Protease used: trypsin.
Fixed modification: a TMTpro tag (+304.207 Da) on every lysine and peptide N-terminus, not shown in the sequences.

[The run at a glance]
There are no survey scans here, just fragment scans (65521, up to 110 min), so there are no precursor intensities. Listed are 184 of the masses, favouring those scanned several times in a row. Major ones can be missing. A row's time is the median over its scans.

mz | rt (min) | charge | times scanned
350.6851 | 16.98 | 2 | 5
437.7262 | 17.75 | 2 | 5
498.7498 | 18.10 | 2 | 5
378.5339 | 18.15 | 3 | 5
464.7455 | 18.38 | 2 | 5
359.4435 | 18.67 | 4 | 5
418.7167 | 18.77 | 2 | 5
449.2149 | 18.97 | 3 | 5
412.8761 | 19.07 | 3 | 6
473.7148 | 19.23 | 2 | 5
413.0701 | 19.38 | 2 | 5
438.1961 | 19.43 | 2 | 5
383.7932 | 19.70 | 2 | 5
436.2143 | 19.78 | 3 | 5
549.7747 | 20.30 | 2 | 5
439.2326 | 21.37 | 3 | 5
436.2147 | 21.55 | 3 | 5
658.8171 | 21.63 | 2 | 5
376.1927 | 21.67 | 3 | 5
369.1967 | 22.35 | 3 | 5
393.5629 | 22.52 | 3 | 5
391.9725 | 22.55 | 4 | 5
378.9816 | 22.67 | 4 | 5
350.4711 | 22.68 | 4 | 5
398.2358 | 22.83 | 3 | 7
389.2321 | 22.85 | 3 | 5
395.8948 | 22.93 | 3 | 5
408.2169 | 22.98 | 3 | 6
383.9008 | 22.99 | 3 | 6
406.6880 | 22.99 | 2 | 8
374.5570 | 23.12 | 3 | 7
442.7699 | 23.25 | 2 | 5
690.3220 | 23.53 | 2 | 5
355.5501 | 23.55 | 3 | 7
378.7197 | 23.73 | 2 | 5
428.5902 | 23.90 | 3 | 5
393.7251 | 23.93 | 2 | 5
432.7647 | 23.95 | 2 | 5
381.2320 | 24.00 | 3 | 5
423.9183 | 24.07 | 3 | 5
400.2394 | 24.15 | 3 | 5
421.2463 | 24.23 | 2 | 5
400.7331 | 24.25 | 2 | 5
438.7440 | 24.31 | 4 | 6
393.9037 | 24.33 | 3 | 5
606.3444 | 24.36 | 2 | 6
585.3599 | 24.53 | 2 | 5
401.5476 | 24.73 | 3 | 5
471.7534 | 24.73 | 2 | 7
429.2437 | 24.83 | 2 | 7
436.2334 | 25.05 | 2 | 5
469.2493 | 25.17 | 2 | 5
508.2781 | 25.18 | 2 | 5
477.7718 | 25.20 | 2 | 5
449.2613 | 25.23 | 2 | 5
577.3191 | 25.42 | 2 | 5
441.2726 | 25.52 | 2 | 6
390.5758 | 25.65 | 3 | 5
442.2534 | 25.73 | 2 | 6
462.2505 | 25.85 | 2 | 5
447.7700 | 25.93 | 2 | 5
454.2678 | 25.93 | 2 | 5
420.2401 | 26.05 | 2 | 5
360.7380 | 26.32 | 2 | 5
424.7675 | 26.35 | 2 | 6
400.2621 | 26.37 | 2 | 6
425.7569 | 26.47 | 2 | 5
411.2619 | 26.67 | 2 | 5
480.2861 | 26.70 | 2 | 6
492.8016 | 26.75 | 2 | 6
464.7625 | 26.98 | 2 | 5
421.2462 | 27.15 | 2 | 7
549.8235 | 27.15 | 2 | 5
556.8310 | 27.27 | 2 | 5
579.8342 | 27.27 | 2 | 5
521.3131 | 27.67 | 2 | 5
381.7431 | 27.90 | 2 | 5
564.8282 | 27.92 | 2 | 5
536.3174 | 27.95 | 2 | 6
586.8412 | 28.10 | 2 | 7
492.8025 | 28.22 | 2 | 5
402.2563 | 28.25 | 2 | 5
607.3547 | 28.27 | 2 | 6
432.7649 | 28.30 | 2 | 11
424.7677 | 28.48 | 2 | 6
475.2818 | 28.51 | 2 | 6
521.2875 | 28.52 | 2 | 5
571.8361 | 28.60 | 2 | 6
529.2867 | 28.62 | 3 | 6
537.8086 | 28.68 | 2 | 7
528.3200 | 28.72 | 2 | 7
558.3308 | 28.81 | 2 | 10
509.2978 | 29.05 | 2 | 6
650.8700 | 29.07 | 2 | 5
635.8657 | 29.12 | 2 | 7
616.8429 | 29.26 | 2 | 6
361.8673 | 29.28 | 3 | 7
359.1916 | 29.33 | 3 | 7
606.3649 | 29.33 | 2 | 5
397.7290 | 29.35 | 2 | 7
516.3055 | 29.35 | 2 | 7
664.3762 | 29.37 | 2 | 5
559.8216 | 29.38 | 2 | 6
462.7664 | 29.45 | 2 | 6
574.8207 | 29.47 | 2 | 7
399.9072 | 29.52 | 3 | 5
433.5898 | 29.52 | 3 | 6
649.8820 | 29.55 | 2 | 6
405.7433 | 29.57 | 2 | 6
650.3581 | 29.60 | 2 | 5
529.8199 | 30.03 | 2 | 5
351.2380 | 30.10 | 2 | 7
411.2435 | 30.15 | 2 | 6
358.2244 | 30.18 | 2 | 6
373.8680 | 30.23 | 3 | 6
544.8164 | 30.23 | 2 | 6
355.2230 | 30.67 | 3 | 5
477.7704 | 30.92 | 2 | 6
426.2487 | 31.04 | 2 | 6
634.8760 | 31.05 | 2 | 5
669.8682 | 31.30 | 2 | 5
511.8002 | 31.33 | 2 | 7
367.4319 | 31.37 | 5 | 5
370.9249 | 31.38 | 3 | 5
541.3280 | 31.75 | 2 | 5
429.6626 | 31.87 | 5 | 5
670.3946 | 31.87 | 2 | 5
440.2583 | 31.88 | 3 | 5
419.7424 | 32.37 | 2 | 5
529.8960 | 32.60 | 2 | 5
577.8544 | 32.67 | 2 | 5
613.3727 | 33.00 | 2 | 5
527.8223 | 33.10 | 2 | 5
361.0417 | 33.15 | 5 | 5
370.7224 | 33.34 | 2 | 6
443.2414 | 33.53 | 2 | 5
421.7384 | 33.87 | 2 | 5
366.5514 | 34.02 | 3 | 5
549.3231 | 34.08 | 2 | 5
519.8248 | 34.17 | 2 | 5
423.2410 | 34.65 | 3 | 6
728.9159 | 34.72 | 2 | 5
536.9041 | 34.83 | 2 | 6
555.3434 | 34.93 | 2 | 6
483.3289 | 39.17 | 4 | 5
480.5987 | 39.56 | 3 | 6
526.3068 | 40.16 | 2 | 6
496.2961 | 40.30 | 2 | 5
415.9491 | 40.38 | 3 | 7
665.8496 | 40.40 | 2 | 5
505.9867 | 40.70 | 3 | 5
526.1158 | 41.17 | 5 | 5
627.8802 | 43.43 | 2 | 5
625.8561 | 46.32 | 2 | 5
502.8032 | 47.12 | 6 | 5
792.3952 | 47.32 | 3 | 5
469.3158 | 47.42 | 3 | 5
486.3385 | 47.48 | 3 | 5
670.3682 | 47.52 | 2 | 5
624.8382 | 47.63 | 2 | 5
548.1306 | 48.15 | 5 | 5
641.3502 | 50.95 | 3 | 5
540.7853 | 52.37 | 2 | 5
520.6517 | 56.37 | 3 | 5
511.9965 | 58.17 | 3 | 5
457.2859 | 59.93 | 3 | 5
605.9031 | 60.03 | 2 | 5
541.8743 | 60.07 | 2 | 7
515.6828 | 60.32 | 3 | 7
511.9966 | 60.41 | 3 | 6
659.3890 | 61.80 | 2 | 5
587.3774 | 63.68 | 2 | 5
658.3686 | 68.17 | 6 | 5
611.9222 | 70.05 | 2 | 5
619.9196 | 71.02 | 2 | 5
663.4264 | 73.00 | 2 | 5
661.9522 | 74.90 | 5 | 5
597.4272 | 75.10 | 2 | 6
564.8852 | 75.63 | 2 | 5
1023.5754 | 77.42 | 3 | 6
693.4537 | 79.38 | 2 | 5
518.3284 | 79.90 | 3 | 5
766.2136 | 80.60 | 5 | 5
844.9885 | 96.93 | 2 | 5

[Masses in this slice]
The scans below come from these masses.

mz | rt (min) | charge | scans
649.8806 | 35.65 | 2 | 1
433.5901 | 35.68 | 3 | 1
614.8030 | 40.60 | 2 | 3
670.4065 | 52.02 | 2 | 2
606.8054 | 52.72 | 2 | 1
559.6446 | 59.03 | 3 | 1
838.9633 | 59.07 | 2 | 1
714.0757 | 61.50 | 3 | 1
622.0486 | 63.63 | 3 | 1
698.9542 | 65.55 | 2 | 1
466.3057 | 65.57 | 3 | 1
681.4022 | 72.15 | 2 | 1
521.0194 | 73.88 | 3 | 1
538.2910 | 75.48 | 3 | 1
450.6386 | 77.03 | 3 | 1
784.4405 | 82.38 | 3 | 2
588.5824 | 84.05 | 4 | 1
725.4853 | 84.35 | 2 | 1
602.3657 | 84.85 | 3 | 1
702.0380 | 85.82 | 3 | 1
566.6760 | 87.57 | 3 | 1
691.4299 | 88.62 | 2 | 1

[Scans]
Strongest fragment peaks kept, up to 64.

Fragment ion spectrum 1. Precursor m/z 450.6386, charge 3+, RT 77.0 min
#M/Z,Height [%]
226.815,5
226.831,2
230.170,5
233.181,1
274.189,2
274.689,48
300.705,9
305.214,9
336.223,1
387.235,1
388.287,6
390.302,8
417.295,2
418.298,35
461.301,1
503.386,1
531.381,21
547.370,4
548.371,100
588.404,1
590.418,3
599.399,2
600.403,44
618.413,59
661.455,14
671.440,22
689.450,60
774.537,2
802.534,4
Explained peaks: 548.371 [y2 +PK], 274.689 [y2++], 661.455 [y3 +I], 418.298 [b1 +L], 531.381 [b2 +L], 618.413 [b3 +S], 689.450 [b4 +A], 802.534 [b5 +I], 600.403 [b3-H2O], 671.440 [b4-H2O], 390.302 [a1], 503.386 [a2], 590.418 [a3], 774.537 [a5], 305.214 [whole tag]
Shortlist:
* LLSAIPK (good)

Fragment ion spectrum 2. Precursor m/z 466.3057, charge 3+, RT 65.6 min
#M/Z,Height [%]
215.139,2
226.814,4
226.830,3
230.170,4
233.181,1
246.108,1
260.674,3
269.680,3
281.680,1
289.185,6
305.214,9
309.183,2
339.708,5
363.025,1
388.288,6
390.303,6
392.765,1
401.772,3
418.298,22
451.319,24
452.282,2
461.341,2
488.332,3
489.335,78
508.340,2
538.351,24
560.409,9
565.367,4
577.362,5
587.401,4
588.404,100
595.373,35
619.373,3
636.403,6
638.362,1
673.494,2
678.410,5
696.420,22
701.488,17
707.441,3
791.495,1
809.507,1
Explained peaks: 451.319 [y1 +K], 538.351 [y2 +S], 269.680 [y2++], 595.373 [y3 +G], 696.420 [y4 +T], 809.507 [y5 +I], 418.298 [b1 +I], 489.335 [b2 +A], 588.404 [b3 +V], 701.488 [b4 +I], 260.674 [y2-H2O++], 577.362 [y3-H2O], 289.185 [y3-H2O++], 678.410 [y4-H2O], 339.708 [y4-H2O++], 791.495 [y5-H2O], 390.303 [a1], 461.341 [a2], 560.409 [a3], 673.494 [a4], 215.139 [int. IT], 246.108 [int. TGS], 305.214 [whole tag]
Shortlist:
* IAVITGSK (firm)

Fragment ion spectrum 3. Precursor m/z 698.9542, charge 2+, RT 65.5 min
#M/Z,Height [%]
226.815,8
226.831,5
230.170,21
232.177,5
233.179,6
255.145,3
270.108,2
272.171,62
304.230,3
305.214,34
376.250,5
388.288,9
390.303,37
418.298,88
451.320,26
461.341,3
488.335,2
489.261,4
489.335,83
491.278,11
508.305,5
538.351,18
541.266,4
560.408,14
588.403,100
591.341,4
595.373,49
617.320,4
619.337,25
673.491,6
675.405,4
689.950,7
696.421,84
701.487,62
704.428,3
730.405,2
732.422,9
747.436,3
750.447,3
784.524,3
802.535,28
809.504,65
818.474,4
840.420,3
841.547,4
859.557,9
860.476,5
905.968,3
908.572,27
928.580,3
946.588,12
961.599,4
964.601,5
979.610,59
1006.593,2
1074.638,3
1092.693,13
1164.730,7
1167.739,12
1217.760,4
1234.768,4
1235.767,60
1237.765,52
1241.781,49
The same neutral mass as scan 2, at another charge and at about the same time. Shared peaks include scan 2's b2, b3, b4, y1, y2, y3, y4 and y5.
Explained peaks: 451.320 [y1 +K], 538.351 [y2 +S], 595.373 [y3 +G], 696.421 [y4 +T], 809.504 [y5 +I], 908.572 [y6 +V], 979.610 [y7 +A], 418.298 [b1 +I], 489.335 [b2 +A], 588.403 [b3 +V], 701.487 [b4 +I], 802.535 [b5 +T], 859.557 [b6 +G], 946.588 [b7 +S], 961.599 [y7-H2O], 784.524 [b5-H2O], 841.547 [b6-H2O], 928.580 [b7-H2O], 390.303 [a1], 461.341 [a2], 560.408 [a3], 673.491 [a4], 689.950 [p-H2O++], 305.214 [whole tag]
Shortlist:
* IAVITGSK (firm)

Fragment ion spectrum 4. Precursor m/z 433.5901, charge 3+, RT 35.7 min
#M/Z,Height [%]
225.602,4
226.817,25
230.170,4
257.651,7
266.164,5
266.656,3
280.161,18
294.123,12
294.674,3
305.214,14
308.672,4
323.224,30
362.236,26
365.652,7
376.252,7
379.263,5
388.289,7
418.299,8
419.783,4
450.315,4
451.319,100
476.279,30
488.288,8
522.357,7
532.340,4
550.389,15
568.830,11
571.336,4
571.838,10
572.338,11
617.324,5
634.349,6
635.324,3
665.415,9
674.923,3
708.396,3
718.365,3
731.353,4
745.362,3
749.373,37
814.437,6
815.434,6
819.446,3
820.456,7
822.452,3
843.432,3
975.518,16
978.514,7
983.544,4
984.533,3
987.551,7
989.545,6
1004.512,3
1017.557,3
Explained peaks: 451.319 [y1 +K], 550.389 [y2 +V], 665.415 [y3 +D], 362.236 [b1 +G], 476.279 [b2 +N], 634.349 [b4 +TG], 749.373 [b5 +D], 617.324 [b4-NH3], 305.214 [whole tag]
Shortlist:
* GNTGDVK (good)

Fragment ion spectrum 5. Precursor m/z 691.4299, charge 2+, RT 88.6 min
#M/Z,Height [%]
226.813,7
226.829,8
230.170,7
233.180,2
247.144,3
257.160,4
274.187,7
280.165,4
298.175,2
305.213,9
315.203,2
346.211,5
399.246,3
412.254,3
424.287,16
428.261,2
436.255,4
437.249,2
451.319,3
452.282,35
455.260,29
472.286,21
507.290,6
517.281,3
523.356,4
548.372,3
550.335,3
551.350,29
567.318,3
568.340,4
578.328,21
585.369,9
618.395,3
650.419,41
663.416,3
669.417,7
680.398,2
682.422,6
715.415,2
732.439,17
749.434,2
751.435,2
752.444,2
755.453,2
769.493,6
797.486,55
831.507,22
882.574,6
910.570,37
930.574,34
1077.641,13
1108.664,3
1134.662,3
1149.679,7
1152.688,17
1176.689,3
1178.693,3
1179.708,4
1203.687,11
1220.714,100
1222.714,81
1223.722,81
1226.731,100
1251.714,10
Explained peaks: 274.187 [y2 +VR], 472.286 [y4 +PT], 585.369 [y5 +L], 732.439 [y6 +F], 831.507 [y7 +V], 930.574 [y8 +V], 452.282 [b1 +F], 551.350 [b2 +V], 650.419 [b3 +V], 797.486 [b4 +F], 910.570 [b5 +L], 1108.664 [b7 +PT], 257.160 [y2-NH3], 455.260 [y4-NH3], 568.340 [y5-NH3], 715.415 [y6-NH3], 424.287 [a1], 523.356 [a2], 769.493 [a4], 882.574 [a5], 682.422 [p-H2O++], 280.165 [int. PTV-H2O], 298.175 [int. PTV], 346.211 [int. VVF], 305.213 [whole tag]
Shortlist:
* FVVFLPTVR (firm)

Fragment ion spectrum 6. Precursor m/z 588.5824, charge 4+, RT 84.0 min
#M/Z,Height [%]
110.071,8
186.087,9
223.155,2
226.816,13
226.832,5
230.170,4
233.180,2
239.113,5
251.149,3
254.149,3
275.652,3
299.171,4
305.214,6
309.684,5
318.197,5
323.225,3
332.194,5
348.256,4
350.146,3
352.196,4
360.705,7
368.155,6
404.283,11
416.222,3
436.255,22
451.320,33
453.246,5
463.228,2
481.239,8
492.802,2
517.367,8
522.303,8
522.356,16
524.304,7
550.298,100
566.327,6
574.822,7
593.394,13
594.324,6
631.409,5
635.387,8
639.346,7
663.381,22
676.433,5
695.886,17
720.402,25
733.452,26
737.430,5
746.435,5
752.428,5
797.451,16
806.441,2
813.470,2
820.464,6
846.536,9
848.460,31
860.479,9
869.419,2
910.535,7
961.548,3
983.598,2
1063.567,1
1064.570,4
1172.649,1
Explained peaks: 451.320 [y1 +K], 522.356 [y2 +A], 593.394 [y3 +A], 797.451 [y5 +GM[+15.9949]], 910.535 [y6 +L], 524.304 [y7++ +H], 574.822 [y8++ +T], 639.346 [y9++ +E], 695.886 [y10++ +L], 752.428 [y11++ +I], 436.255 [b1 +M], 550.298 [b2 +N], 663.381 [b3 +I], 720.402 [b4 +G], 848.460 [b5 +Q], 961.548 [b6 +I], 806.441 [b12++], 676.433 [y4-CH4SO], 733.452 [y5-CH4SO], 846.536 [y6-CH4SO], 983.598 [y7-CH4SO], 522.303 [a2], 635.387 [a3], 820.464 [a5], 186.087 [int. GQ], 223.155 [int. HL-CO], 239.113 [int. TH], 251.149 [int. HL], 299.171 [int. IGQ], 350.146 [int. ETH-H2O], 352.196 [int. THL], 368.155 [int. ETH], 481.239 [int. LETH], 110.071 [immonium H], 305.214 [whole tag]
Shortlist:
* MNIGQILETHLGM[+15.9949]AAK (firm)

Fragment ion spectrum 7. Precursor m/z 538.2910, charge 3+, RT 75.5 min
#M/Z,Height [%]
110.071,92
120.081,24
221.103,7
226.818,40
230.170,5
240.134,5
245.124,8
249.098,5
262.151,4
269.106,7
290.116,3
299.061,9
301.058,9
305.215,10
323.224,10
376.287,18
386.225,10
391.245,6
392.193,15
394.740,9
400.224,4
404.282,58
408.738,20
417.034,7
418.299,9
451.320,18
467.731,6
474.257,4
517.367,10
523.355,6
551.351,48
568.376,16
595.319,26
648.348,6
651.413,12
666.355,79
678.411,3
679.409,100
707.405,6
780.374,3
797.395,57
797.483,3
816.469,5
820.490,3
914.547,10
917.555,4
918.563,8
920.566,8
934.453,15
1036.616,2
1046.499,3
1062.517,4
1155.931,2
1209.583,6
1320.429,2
Explained peaks: 262.151 [y2 +SR], 595.319 [y5 +SVF], 666.355 [y6 +A], 797.395 [y7 +M], 934.453 [y8 +H], 467.731 [y8++], 1062.517 [y9 +Q], 1209.583 [y10 +F], 404.282 [b1 +V], 551.351 [b2 +F], 679.409 [b3 +Q], 816.469 [b4 +H], 408.738 [b4++], 474.257 [b5++ +M], 245.124 [y2-NH3], 392.193 [y3-NH3], 648.348 [y6-H2O], 780.374 [y7-NH3], 400.224 [b4-NH3++], 376.287 [a1], 523.355 [a2], 651.413 [a3], 269.106 [int. HM], 290.116 [int. MAS], 110.071 [immonium H], 120.081 [immonium F], 305.215 [whole tag]
Shortlist:
* VFQHMASVFSR (firm)

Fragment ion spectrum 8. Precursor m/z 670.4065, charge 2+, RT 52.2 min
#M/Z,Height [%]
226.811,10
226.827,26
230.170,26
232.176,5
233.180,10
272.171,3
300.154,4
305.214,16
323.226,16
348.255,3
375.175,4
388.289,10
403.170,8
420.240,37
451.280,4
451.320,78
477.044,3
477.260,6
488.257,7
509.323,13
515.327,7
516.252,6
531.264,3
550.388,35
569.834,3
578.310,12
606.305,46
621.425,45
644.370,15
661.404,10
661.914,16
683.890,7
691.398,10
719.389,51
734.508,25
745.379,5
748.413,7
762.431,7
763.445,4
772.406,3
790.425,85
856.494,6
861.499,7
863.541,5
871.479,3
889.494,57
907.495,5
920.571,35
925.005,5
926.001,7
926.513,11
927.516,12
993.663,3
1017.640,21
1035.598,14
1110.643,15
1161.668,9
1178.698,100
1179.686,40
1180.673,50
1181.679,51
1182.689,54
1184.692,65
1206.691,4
Explained peaks: 451.320 [y1 +K], 550.388 [y2 +V], 621.425 [y3 +A], 734.508 [y4 +L], 920.571 [y6 +GE], 420.240 [b1 +D], 477.260 [b2 +G], 606.305 [b3 +E], 719.389 [b4 +L], 790.425 [b5 +A], 889.494 [b6 +V], 871.479 [b6-H2O], 578.310 [a3], 691.398 [a4], 762.431 [a5], 861.499 [a6], 661.404 [p-H2O++], 300.154 [int. GEL], 305.214 [whole tag]
Shortlist:
* DGELAVK (firm)

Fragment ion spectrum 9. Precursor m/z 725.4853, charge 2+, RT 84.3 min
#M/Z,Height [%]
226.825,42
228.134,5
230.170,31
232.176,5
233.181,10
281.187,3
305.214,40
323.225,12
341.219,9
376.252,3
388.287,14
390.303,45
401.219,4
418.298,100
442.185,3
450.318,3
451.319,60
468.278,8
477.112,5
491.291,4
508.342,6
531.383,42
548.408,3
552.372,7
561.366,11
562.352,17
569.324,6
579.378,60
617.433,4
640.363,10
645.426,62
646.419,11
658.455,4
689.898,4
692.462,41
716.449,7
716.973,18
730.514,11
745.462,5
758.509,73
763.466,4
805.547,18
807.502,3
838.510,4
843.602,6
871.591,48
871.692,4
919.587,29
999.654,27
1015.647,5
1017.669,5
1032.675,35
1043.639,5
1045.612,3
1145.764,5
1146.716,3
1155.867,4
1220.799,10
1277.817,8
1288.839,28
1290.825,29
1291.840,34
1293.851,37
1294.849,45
Explained peaks: 451.319 [y1 +K], 579.378 [y2 +Q], 692.462 [y3 +I], 805.547 [y4 +L], 919.587 [y5 +N], 1032.675 [y6 +L], 418.298 [b1 +I], 531.383 [b2 +L], 645.426 [b3 +N], 758.509 [b4 +L], 871.591 [b5 +I], 999.654 [b6 +Q], 561.366 [y2-H2O], 562.352 [y2-NH3], 1015.647 [y6-NH3], 390.303 [a1], 617.433 [a3], 730.514 [a4], 843.602 [a5], 716.973 [p-NH3++], 228.134 [int. LN], 341.219 [int. LNL], 305.214 [whole tag]
Shortlist:
* ILNLIQK (fair)
* LLNLIQK (speculative)
I/L variants: identical fragment masses.

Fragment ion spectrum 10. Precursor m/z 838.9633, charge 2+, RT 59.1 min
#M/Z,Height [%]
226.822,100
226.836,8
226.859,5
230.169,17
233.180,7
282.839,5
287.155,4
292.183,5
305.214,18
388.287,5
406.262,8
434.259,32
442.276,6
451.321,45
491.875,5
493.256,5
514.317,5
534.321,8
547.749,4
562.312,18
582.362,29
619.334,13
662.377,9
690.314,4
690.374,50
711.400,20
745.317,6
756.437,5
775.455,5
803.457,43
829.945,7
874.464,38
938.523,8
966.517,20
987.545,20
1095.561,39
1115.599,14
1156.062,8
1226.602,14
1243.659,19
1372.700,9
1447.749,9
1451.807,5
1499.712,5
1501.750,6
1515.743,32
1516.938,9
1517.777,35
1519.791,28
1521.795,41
Explained peaks: 451.321 [y1 +K], 582.362 [y2 +M], 711.400 [y3 +E], 874.464 [y4 +Y], 987.545 [y5 +I], 1115.599 [y7 +GA], 1243.659 [y8 +Q], 434.259 [b1 +E], 562.312 [b2 +Q], 619.334 [b3 +G], 690.374 [b4 +A], 803.457 [b5 +I], 966.517 [b6 +Y], 1095.561 [b7 +E], 1226.602 [b8 +M], 406.262 [a1], 534.321 [a2], 662.377 [a4], 938.523 [a6], 829.945 [p-H2O++], 305.214 [whole tag]
Shortlist:
* EQGAIYEMK (firm)

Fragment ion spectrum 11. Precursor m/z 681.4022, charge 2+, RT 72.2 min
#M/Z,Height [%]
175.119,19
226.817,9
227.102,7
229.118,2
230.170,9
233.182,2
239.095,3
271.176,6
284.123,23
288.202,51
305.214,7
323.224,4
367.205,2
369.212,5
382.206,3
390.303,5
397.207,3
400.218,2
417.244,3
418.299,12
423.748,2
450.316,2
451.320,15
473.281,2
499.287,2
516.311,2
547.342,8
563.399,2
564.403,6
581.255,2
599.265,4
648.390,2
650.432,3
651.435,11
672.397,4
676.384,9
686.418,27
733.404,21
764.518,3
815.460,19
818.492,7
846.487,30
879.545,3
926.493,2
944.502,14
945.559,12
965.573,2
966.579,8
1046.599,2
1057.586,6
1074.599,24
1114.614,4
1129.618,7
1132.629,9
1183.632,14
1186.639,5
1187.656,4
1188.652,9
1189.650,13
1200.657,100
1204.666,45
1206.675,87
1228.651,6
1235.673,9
Explained peaks: 175.119 [y1 +R], 288.202 [y2 +L], 417.244 [y3 +E], 516.311 [y4 +V], 686.418 [y6 +GL], 815.460 [y7 +E], 944.502 [y8 +E], 418.299 [b1 +L], 547.342 [b2 +E], 676.384 [b3 +E], 733.404 [b4 +G], 846.487 [b5 +L], 945.559 [b6 +V], 1074.599 [b7 +E], 271.176 [y2-NH3], 400.218 [y3-NH3], 499.287 [y4-NH3], 926.493 [y8-H2O], 390.303 [a1], 648.390 [a3], 818.492 [a5], 1046.599 [a7], 672.397 [p-H2O++], 305.214 [whole tag]
Shortlist:
* LEEGLVELR (firm)

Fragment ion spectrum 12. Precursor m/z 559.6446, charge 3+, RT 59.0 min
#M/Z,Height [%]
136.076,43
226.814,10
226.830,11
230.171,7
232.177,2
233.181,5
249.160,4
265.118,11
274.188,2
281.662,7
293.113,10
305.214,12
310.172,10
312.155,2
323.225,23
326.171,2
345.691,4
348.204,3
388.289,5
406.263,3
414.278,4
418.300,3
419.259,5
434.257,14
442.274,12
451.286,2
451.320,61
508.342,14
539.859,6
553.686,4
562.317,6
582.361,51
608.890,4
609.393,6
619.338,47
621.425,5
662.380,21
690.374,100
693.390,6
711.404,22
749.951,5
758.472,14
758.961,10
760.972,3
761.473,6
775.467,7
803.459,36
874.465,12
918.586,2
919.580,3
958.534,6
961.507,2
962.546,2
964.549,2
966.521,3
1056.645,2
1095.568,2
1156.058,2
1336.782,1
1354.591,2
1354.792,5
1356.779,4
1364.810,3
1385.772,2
The same neutral mass as scan 10, in a different charge state and at about the same time. Shared peaks include that scan's b4, b5, b6, b7, y1, y2, y3 and y4.
Explained peaks: 451.320 [y1 +K], 582.361 [y2 +M], 711.404 [y3 +E], 874.465 [y4 +Y], 434.257 [b1 +E], 562.317 [b2 +Q], 619.338 [b3 +G], 690.374 [b4 +A], 803.459 [b5 +I], 966.521 [b6 +Y], 1095.568 [b7 +E], 693.390 [y3-H2O], 406.263 [a1], 662.380 [a4], 775.467 [a5], 265.118 [int. YE-CO], 293.113 [int. YE], 136.076 [immonium Y], 305.214 [whole tag]
Shortlist:
* EQGAIYEMK (firm)

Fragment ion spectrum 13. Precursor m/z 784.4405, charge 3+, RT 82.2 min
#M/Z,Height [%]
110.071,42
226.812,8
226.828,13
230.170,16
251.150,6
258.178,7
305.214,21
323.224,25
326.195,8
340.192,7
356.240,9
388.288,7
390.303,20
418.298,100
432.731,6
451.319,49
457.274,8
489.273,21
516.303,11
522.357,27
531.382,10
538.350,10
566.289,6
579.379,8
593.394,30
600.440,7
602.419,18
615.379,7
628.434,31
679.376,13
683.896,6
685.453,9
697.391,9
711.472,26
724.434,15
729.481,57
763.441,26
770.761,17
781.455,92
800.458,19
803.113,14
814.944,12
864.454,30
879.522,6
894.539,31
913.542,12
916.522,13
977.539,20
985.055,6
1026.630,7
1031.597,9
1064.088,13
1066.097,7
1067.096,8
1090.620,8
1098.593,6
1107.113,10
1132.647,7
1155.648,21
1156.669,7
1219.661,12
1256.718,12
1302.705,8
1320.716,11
Same neutral mass as scan 6, at another charge, but 2 min earlier. A modification may sit on another residue here, which would move the fragments between the two sites. Shared peaks include that scan's y1, y2 and y3.
Explained peaks: 451.319 [y1 +K], 522.357 [y2 +A], 593.394 [y3 +A], 724.434 [y4 +M], 781.455 [y5 +G], 894.539 [y6 +L], 1031.597 [y7 +H], 516.303 [y7++], 1132.647 [y8 +T], 566.289 [b2 +M[+15.9949]N], 679.376 [b3 +I], 864.454 [b5 +GQ], 977.539 [b6 +I], 1090.620 [b7 +L], 1219.661 [b8 +E], 1320.716 [b9 +T], 615.379 [b3-CH4SO], 800.458 [b5-CH4SO], 913.542 [b6-CH4SO], 1026.630 [b7-CH4SO], 1256.718 [b9-CH4SO], 1302.705 [b9-H2O], 110.071 [immonium H], 305.214 [whole tag]
Shortlist:
* M[+15.9949]NIGQILETHLGMAAK (firm)

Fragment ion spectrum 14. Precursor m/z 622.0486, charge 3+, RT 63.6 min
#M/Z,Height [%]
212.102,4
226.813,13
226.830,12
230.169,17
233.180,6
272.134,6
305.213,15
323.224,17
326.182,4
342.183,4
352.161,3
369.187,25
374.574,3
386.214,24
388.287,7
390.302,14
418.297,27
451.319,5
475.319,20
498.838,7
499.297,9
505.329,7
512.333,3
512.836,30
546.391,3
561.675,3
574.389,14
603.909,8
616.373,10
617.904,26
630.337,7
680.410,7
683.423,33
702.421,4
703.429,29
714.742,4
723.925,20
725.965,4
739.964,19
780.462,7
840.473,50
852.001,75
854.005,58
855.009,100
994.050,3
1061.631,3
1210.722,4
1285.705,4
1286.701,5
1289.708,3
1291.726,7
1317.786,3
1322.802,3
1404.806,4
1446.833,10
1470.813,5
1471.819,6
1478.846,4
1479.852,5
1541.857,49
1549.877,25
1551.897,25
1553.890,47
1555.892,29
Explained peaks: 386.214 [y3 +PNR], 499.297 [y4 +L], 630.337 [y5 +M], 840.473 [y7 +PL], 680.410 [y9++ +SK], 1446.833 [y10 +S], 723.925 [y10++], 418.297 [b1 +I], 505.329 [b2 +S], 512.836 [b4++ +SK], 617.904 [b6++ +PL], 683.423 [b7++ +M], 739.964 [b8++ +L], 272.134 [y2-NH3], 369.187 [y3-NH3], 390.302 [a1], 616.373 [p-NH3+++], 342.183 [int. PLM], 305.213 [whole tag]
Shortlist:
* ISSKPLMLPNR (firm)

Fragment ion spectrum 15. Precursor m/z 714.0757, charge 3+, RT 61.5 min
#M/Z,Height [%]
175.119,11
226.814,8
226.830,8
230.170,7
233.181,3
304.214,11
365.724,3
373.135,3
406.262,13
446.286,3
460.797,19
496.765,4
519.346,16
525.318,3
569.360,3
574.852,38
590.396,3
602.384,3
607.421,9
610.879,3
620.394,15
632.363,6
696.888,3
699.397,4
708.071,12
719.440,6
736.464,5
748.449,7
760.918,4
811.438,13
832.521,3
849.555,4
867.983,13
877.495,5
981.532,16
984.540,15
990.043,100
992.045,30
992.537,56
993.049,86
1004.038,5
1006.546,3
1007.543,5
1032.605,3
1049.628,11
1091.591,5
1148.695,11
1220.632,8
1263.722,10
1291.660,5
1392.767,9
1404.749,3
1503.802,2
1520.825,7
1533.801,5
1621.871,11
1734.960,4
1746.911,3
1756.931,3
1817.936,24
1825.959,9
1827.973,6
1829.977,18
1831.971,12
Explained peaks: 175.119 [y1 +R], 607.421 [y2 +K], 304.214 [y2++], 736.464 [y3 +E], 849.555 [y4 +L], 460.797 [y5++ +A], 1049.628 [y6 +E], 525.318 [y6++], 1148.695 [y7 +V], 574.852 [y7++], 1263.722 [y8 +D], 632.363 [y8++], 1392.767 [y9 +E], 696.888 [y9++], 1520.825 [y10 +Q], 760.918 [y10++], 1621.871 [y11 +T], 811.438 [y11++], 1734.960 [y12 +L], 867.983 [y12++], 406.262 [b1 +T], 519.346 [b2 +L], 620.394 [b3 +T], 748.449 [b4 +Q], 877.495 [b5 +E], 1091.591 [b7 +DV], 1220.632 [b8 +E], 1291.660 [b9 +A], 1404.749 [b10 +L], 1533.801 [b11 +E], 590.396 [y2-NH3], 719.440 [y3-NH3], 832.521 [y4-NH3], 1032.605 [y6-NH3], 1503.802 [y10-NH3], 602.384 [b3-H2O], 708.071 [p-H2O+++], 373.135 [int. QED]
Shortlist:
* TLTQEDVEALEKR (firm)

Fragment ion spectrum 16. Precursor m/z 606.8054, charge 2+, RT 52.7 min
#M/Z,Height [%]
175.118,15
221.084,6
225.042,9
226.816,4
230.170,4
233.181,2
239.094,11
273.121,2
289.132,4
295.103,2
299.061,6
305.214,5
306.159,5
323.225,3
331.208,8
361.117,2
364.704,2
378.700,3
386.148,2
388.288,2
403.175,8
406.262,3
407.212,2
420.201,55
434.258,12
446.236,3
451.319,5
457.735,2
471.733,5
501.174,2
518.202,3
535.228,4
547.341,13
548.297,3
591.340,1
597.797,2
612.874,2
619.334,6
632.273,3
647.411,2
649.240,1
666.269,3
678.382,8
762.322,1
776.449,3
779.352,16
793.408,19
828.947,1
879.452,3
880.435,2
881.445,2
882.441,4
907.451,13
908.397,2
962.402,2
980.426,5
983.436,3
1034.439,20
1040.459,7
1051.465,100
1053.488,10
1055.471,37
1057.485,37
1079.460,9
Explained peaks: 175.118 [y1 +R], 306.159 [y2 +M], 420.201 [y3 +N], 535.228 [y4 +D], 666.269 [y5 +M], 779.352 [y6 +L], 434.258 [b1 +E], 547.341 [b2 +L], 678.382 [b3 +M], 793.408 [b4 +D], 907.451 [b5 +N], 289.132 [y2-NH3], 403.175 [y3-NH3], 518.202 [y4-NH3], 649.240 [y5-NH3], 762.322 [y6-NH3], 406.262 [a1], 879.452 [a5], 597.797 [p-H2O++], 361.117 [int. MDN], 305.214 [whole tag]
Shortlist:
* ELMDNMR (firm)

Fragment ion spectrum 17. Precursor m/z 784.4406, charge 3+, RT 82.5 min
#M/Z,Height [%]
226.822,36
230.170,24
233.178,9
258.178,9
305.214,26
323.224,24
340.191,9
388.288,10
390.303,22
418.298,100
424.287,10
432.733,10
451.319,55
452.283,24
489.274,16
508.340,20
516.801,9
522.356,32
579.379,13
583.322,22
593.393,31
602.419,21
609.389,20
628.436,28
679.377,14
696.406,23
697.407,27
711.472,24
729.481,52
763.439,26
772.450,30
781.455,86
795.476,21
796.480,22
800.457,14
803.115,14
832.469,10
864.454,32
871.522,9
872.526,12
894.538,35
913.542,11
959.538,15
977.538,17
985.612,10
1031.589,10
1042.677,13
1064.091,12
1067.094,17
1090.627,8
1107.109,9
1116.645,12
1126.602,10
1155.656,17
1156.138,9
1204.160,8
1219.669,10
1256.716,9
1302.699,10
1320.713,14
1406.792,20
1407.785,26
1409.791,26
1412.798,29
Same precursor as scan 13 and at about the same time. The peaks in common include that scan's b8, b9, y1, y2, y3, y5, y6 and y7.
Explained peaks: 451.319 [y1 +K], 522.356 [y2 +A], 593.393 [y3 +A], 781.455 [y5 +GM], 894.538 [y6 +L], 1031.589 [y7 +H], 679.377 [b3 +M[+15.9949]NI], 864.454 [b5 +GQ], 977.538 [b6 +I], 1090.627 [b7 +L], 1219.669 [b8 +E], 1320.713 [b9 +T], 800.457 [b5-CH4SO], 913.542 [b6-CH4SO], 959.538 [b6-H2O], 1256.716 [b9-CH4SO], 1302.699 [b9-H2O], 305.214 [whole tag]
Shortlist:
* M[+15.9949]NIGQILETHLGMAAK (firm)
Probable co-eluting peptide: FMLVYTGK, 2+, precursor 783.96. Ions: 508.340 [y2], 583.322 [b2], 609.389 [y3], 696.406 [b3], 772.450 [y4], 795.476 [b4], 871.522 [y5]

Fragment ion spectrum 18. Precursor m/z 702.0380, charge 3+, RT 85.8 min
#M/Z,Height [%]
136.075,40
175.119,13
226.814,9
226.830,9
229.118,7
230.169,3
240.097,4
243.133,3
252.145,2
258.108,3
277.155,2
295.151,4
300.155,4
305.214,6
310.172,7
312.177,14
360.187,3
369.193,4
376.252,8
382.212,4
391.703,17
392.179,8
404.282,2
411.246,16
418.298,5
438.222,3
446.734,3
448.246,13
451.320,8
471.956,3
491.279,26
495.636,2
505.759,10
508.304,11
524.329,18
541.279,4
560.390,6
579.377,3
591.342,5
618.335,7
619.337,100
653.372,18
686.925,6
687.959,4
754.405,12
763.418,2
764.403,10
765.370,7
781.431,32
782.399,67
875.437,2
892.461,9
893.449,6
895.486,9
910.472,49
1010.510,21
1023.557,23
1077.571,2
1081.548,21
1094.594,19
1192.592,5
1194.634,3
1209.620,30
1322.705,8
Explained peaks: 175.119 [y1 +R], 312.177 [y2 +H], 411.246 [y3 +V], 524.329 [y4 +I], 653.372 [y5 +E], 781.431 [y6 +Q], 910.472 [y7 +E], 1023.557 [y8 +L], 1094.594 [y9 +A], 1209.620 [y10 +D], 1322.705 [y11 +L], 376.252 [b1 +A], 491.279 [b2 +D], 619.337 [b3 +Q], 782.399 [b4 +Y], 895.486 [b5 +L], 1010.510 [b6 +D], 1081.548 [b7 +A], 1194.634 [b8 +L], 295.151 [y2-NH3], 763.418 [y6-H2O], 382.212 [y6-H2O++], 892.461 [y7-H2O], 893.449 [y7-NH3], 446.734 [y7-H2O++], 1077.571 [y9-NH3], 1192.592 [y10-NH3], 765.370 [b4-NH3], 591.342 [a3], 754.405 [a4], 229.118 [int. LD], 240.097 [int. EQ-H2O], 243.133 [int. LE], 258.108 [int. EQ], 277.155 [int. YL], 300.155 [int. LDA], 392.179 [int. YLD], 136.075 [immonium Y], 305.214 [whole tag]
Shortlist:
* ADQYLDALEQEIVHR (firm)

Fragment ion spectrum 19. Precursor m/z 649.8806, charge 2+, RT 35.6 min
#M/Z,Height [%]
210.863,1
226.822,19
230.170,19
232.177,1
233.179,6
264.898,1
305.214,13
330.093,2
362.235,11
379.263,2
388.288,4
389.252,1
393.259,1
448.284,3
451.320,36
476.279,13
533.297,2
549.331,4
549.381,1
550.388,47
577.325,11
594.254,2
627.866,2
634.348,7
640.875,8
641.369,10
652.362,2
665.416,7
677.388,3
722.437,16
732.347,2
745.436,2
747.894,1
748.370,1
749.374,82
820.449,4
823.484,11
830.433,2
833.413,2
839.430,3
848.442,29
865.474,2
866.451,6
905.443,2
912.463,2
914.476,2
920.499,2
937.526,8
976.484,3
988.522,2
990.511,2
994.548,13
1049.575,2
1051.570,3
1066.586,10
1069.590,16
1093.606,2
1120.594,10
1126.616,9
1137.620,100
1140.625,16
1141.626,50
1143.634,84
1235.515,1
Same neutral mass as scan 4, at another charge and at about the same time. The peaks in common include that scan's b1, b2, b4, b5, y1, y2 and y3.
Explained peaks: 451.320 [y1 +K], 550.388 [y2 +V], 665.416 [y3 +D], 722.437 [y4 +G], 823.484 [y5 +T], 937.526 [y6 +N], 362.235 [b1 +G], 476.279 [b2 +N], 577.325 [b3 +T], 634.348 [b4 +G], 749.374 [b5 +D], 848.442 [b6 +V], 920.499 [y6-NH3], 732.347 [b5-NH3], 830.433 [b6-H2O], 448.284 [a2], 549.331 [a3], 820.449 [a6], 640.875 [p-H2O++], 641.369 [p-NH3++], 305.214 [whole tag]
Shortlist:
* GNTGDVK (firm)

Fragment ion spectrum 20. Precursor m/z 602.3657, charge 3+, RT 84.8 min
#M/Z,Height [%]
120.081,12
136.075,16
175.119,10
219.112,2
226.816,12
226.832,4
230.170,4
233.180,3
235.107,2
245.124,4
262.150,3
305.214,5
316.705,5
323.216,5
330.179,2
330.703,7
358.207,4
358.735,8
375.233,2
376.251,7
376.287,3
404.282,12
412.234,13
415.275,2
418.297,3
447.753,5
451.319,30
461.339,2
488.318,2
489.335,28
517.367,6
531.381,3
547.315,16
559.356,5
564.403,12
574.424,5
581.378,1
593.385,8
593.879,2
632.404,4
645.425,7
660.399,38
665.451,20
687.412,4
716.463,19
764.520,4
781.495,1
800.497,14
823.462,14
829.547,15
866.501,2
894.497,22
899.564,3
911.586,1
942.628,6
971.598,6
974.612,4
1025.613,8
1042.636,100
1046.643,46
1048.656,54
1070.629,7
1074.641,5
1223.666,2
Explained peaks: 451.319 [y1 +K], 564.403 [y2 +L], 665.451 [y3 +T], 764.520 [y4 +V], 911.586 [y5 +F], 547.315 [b3 +GQG], 660.399 [b4 +I], 823.462 [b5 +Y], 894.497 [b6 +A], 1223.666 [b9-H2O], 632.404 [a4], 866.501 [a6], 120.081 [immonium F], 136.075 [immonium Y], 305.214 [whole tag]
Shortlist:
* GQGIYAFVTLK (firm)
Probable co-eluting peptide: VLQALLSR, 2+, precursor 602.39. Ions: 175.119 [y1], 262.150 [y2], 375.233 [y3], 488.318 [y4], 517.367 [b2], 559.356 [y5], 645.425 [b3], 687.412 [y6], 716.463 [b4], 800.497 [y7], 829.547 [b5], 942.628 [b6]

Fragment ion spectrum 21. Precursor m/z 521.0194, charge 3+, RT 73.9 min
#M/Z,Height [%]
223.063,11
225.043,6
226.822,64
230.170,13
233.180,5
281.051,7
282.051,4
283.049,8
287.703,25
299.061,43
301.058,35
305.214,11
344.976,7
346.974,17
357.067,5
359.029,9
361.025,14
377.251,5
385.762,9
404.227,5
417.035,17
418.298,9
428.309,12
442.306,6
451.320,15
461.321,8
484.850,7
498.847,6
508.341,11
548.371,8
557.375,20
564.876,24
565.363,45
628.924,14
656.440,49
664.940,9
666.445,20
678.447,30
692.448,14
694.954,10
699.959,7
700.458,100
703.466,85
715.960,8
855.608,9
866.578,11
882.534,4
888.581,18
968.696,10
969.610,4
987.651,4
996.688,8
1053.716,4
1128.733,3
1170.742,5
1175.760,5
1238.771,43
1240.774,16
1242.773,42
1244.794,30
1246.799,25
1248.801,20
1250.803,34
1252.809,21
Explained peaks: 451.320 [y1 +K], 508.341 [y2 +G], 565.363 [y3 +G], 678.447 [y4 +L], 888.581 [y6 +PI], 987.651 [y7 +V], 418.298 [b1 +L], 287.703 [b2++ +R], 385.762 [b4++ +VP], 442.306 [b5++ +I], 996.688 [b6 +L], 498.847 [b6++], 1053.716 [b7 +G], 557.375 [b2-NH3], 656.440 [b3-NH3], 377.251 [b4-NH3++], 866.578 [b5-NH3], 968.696 [a6], 305.214 [whole tag]
Shortlist:
* LRVPILGGK (firm)

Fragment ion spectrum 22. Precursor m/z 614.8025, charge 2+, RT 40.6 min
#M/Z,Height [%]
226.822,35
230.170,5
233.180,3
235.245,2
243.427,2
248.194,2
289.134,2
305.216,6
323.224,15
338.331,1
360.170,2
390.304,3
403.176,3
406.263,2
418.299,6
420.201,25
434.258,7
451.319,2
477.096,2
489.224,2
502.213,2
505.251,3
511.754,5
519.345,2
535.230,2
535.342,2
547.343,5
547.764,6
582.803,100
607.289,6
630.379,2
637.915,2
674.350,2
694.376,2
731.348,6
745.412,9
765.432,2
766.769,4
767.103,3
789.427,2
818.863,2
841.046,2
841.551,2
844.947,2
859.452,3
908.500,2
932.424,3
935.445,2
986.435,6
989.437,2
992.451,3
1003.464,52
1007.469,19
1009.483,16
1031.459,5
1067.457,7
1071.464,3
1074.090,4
Against scan 16, the neutral mass is about 15.99 Da heavier. Shared peaks include that scan's b1, b2, y3 and y4. Shifted by that mass: scan 16's b3 to 694.376.
Explained peaks: 420.201 [y3 +NMR], 535.230 [y4 +D], 434.258 [b1 +E], 547.343 [b2 +L], 694.376 [b3 +M[+15.9949]], 289.134 [y2-NH3], 403.176 [y3-NH3], 731.348 [y6-CH4SO], 630.379 [b3-CH4SO], 859.452 [b5-CH4SO], 406.263 [a1], 519.345 [a2], 582.803 [p-CH4SO++], 305.216 [whole tag]
Shortlist:
* ELM[+15.9949]DNMR (good)

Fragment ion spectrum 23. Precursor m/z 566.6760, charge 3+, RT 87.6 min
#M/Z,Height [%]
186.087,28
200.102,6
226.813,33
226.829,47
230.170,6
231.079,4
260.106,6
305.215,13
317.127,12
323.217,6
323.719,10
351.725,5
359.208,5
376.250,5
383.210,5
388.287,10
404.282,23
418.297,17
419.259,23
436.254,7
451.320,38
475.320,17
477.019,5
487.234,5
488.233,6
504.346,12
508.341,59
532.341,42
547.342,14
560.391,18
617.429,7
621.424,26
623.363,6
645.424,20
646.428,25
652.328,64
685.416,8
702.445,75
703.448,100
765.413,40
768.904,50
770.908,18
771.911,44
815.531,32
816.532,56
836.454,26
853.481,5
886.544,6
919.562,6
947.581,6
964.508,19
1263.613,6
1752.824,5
Explained peaks: 451.320 [y1 +K], 508.341 [y2 +G], 621.424 [y3 +L], 436.254 [b1 +M], 652.328 [b3 +TD], 765.413 [b4 +I], 836.454 [b5 +A], 964.508 [b6 +Q], 305.215 [whole tag]
Shortlist:
* MTDIAQLLGK (firm)

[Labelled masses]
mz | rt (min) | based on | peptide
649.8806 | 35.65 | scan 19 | GNTGDVK
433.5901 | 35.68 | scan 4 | GNTGDVK
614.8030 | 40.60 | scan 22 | ELM[+15.9949]DNMR
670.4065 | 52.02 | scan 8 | DGELAVK
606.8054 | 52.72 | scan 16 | ELMDNMR
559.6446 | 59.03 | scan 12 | EQGAIYEMK
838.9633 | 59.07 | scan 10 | EQGAIYEMK
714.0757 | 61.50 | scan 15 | TLTQEDVEALEKR
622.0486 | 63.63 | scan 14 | ISSKPLMLPNR
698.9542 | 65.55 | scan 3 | IAVITGSK
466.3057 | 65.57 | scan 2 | IAVITGSK
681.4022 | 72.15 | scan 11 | LEEGLVELR
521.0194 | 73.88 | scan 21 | LRVPILGGK
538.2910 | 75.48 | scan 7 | VFQHMASVFSR
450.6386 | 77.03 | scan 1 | LLSAIPK
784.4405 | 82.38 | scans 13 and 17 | M[+15.9949]NIGQILETHLGMAAK
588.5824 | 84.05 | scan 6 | MNIGQILETHLGM[+15.9949]AAK
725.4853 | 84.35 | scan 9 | ILNLIQK (I or L uncertain)
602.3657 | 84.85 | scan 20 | GQGIYAFVTLK
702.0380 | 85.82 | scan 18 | ADQYLDALEQEIVHR
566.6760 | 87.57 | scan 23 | MTDIAQLLGK
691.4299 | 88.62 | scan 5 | FVVFLPTVR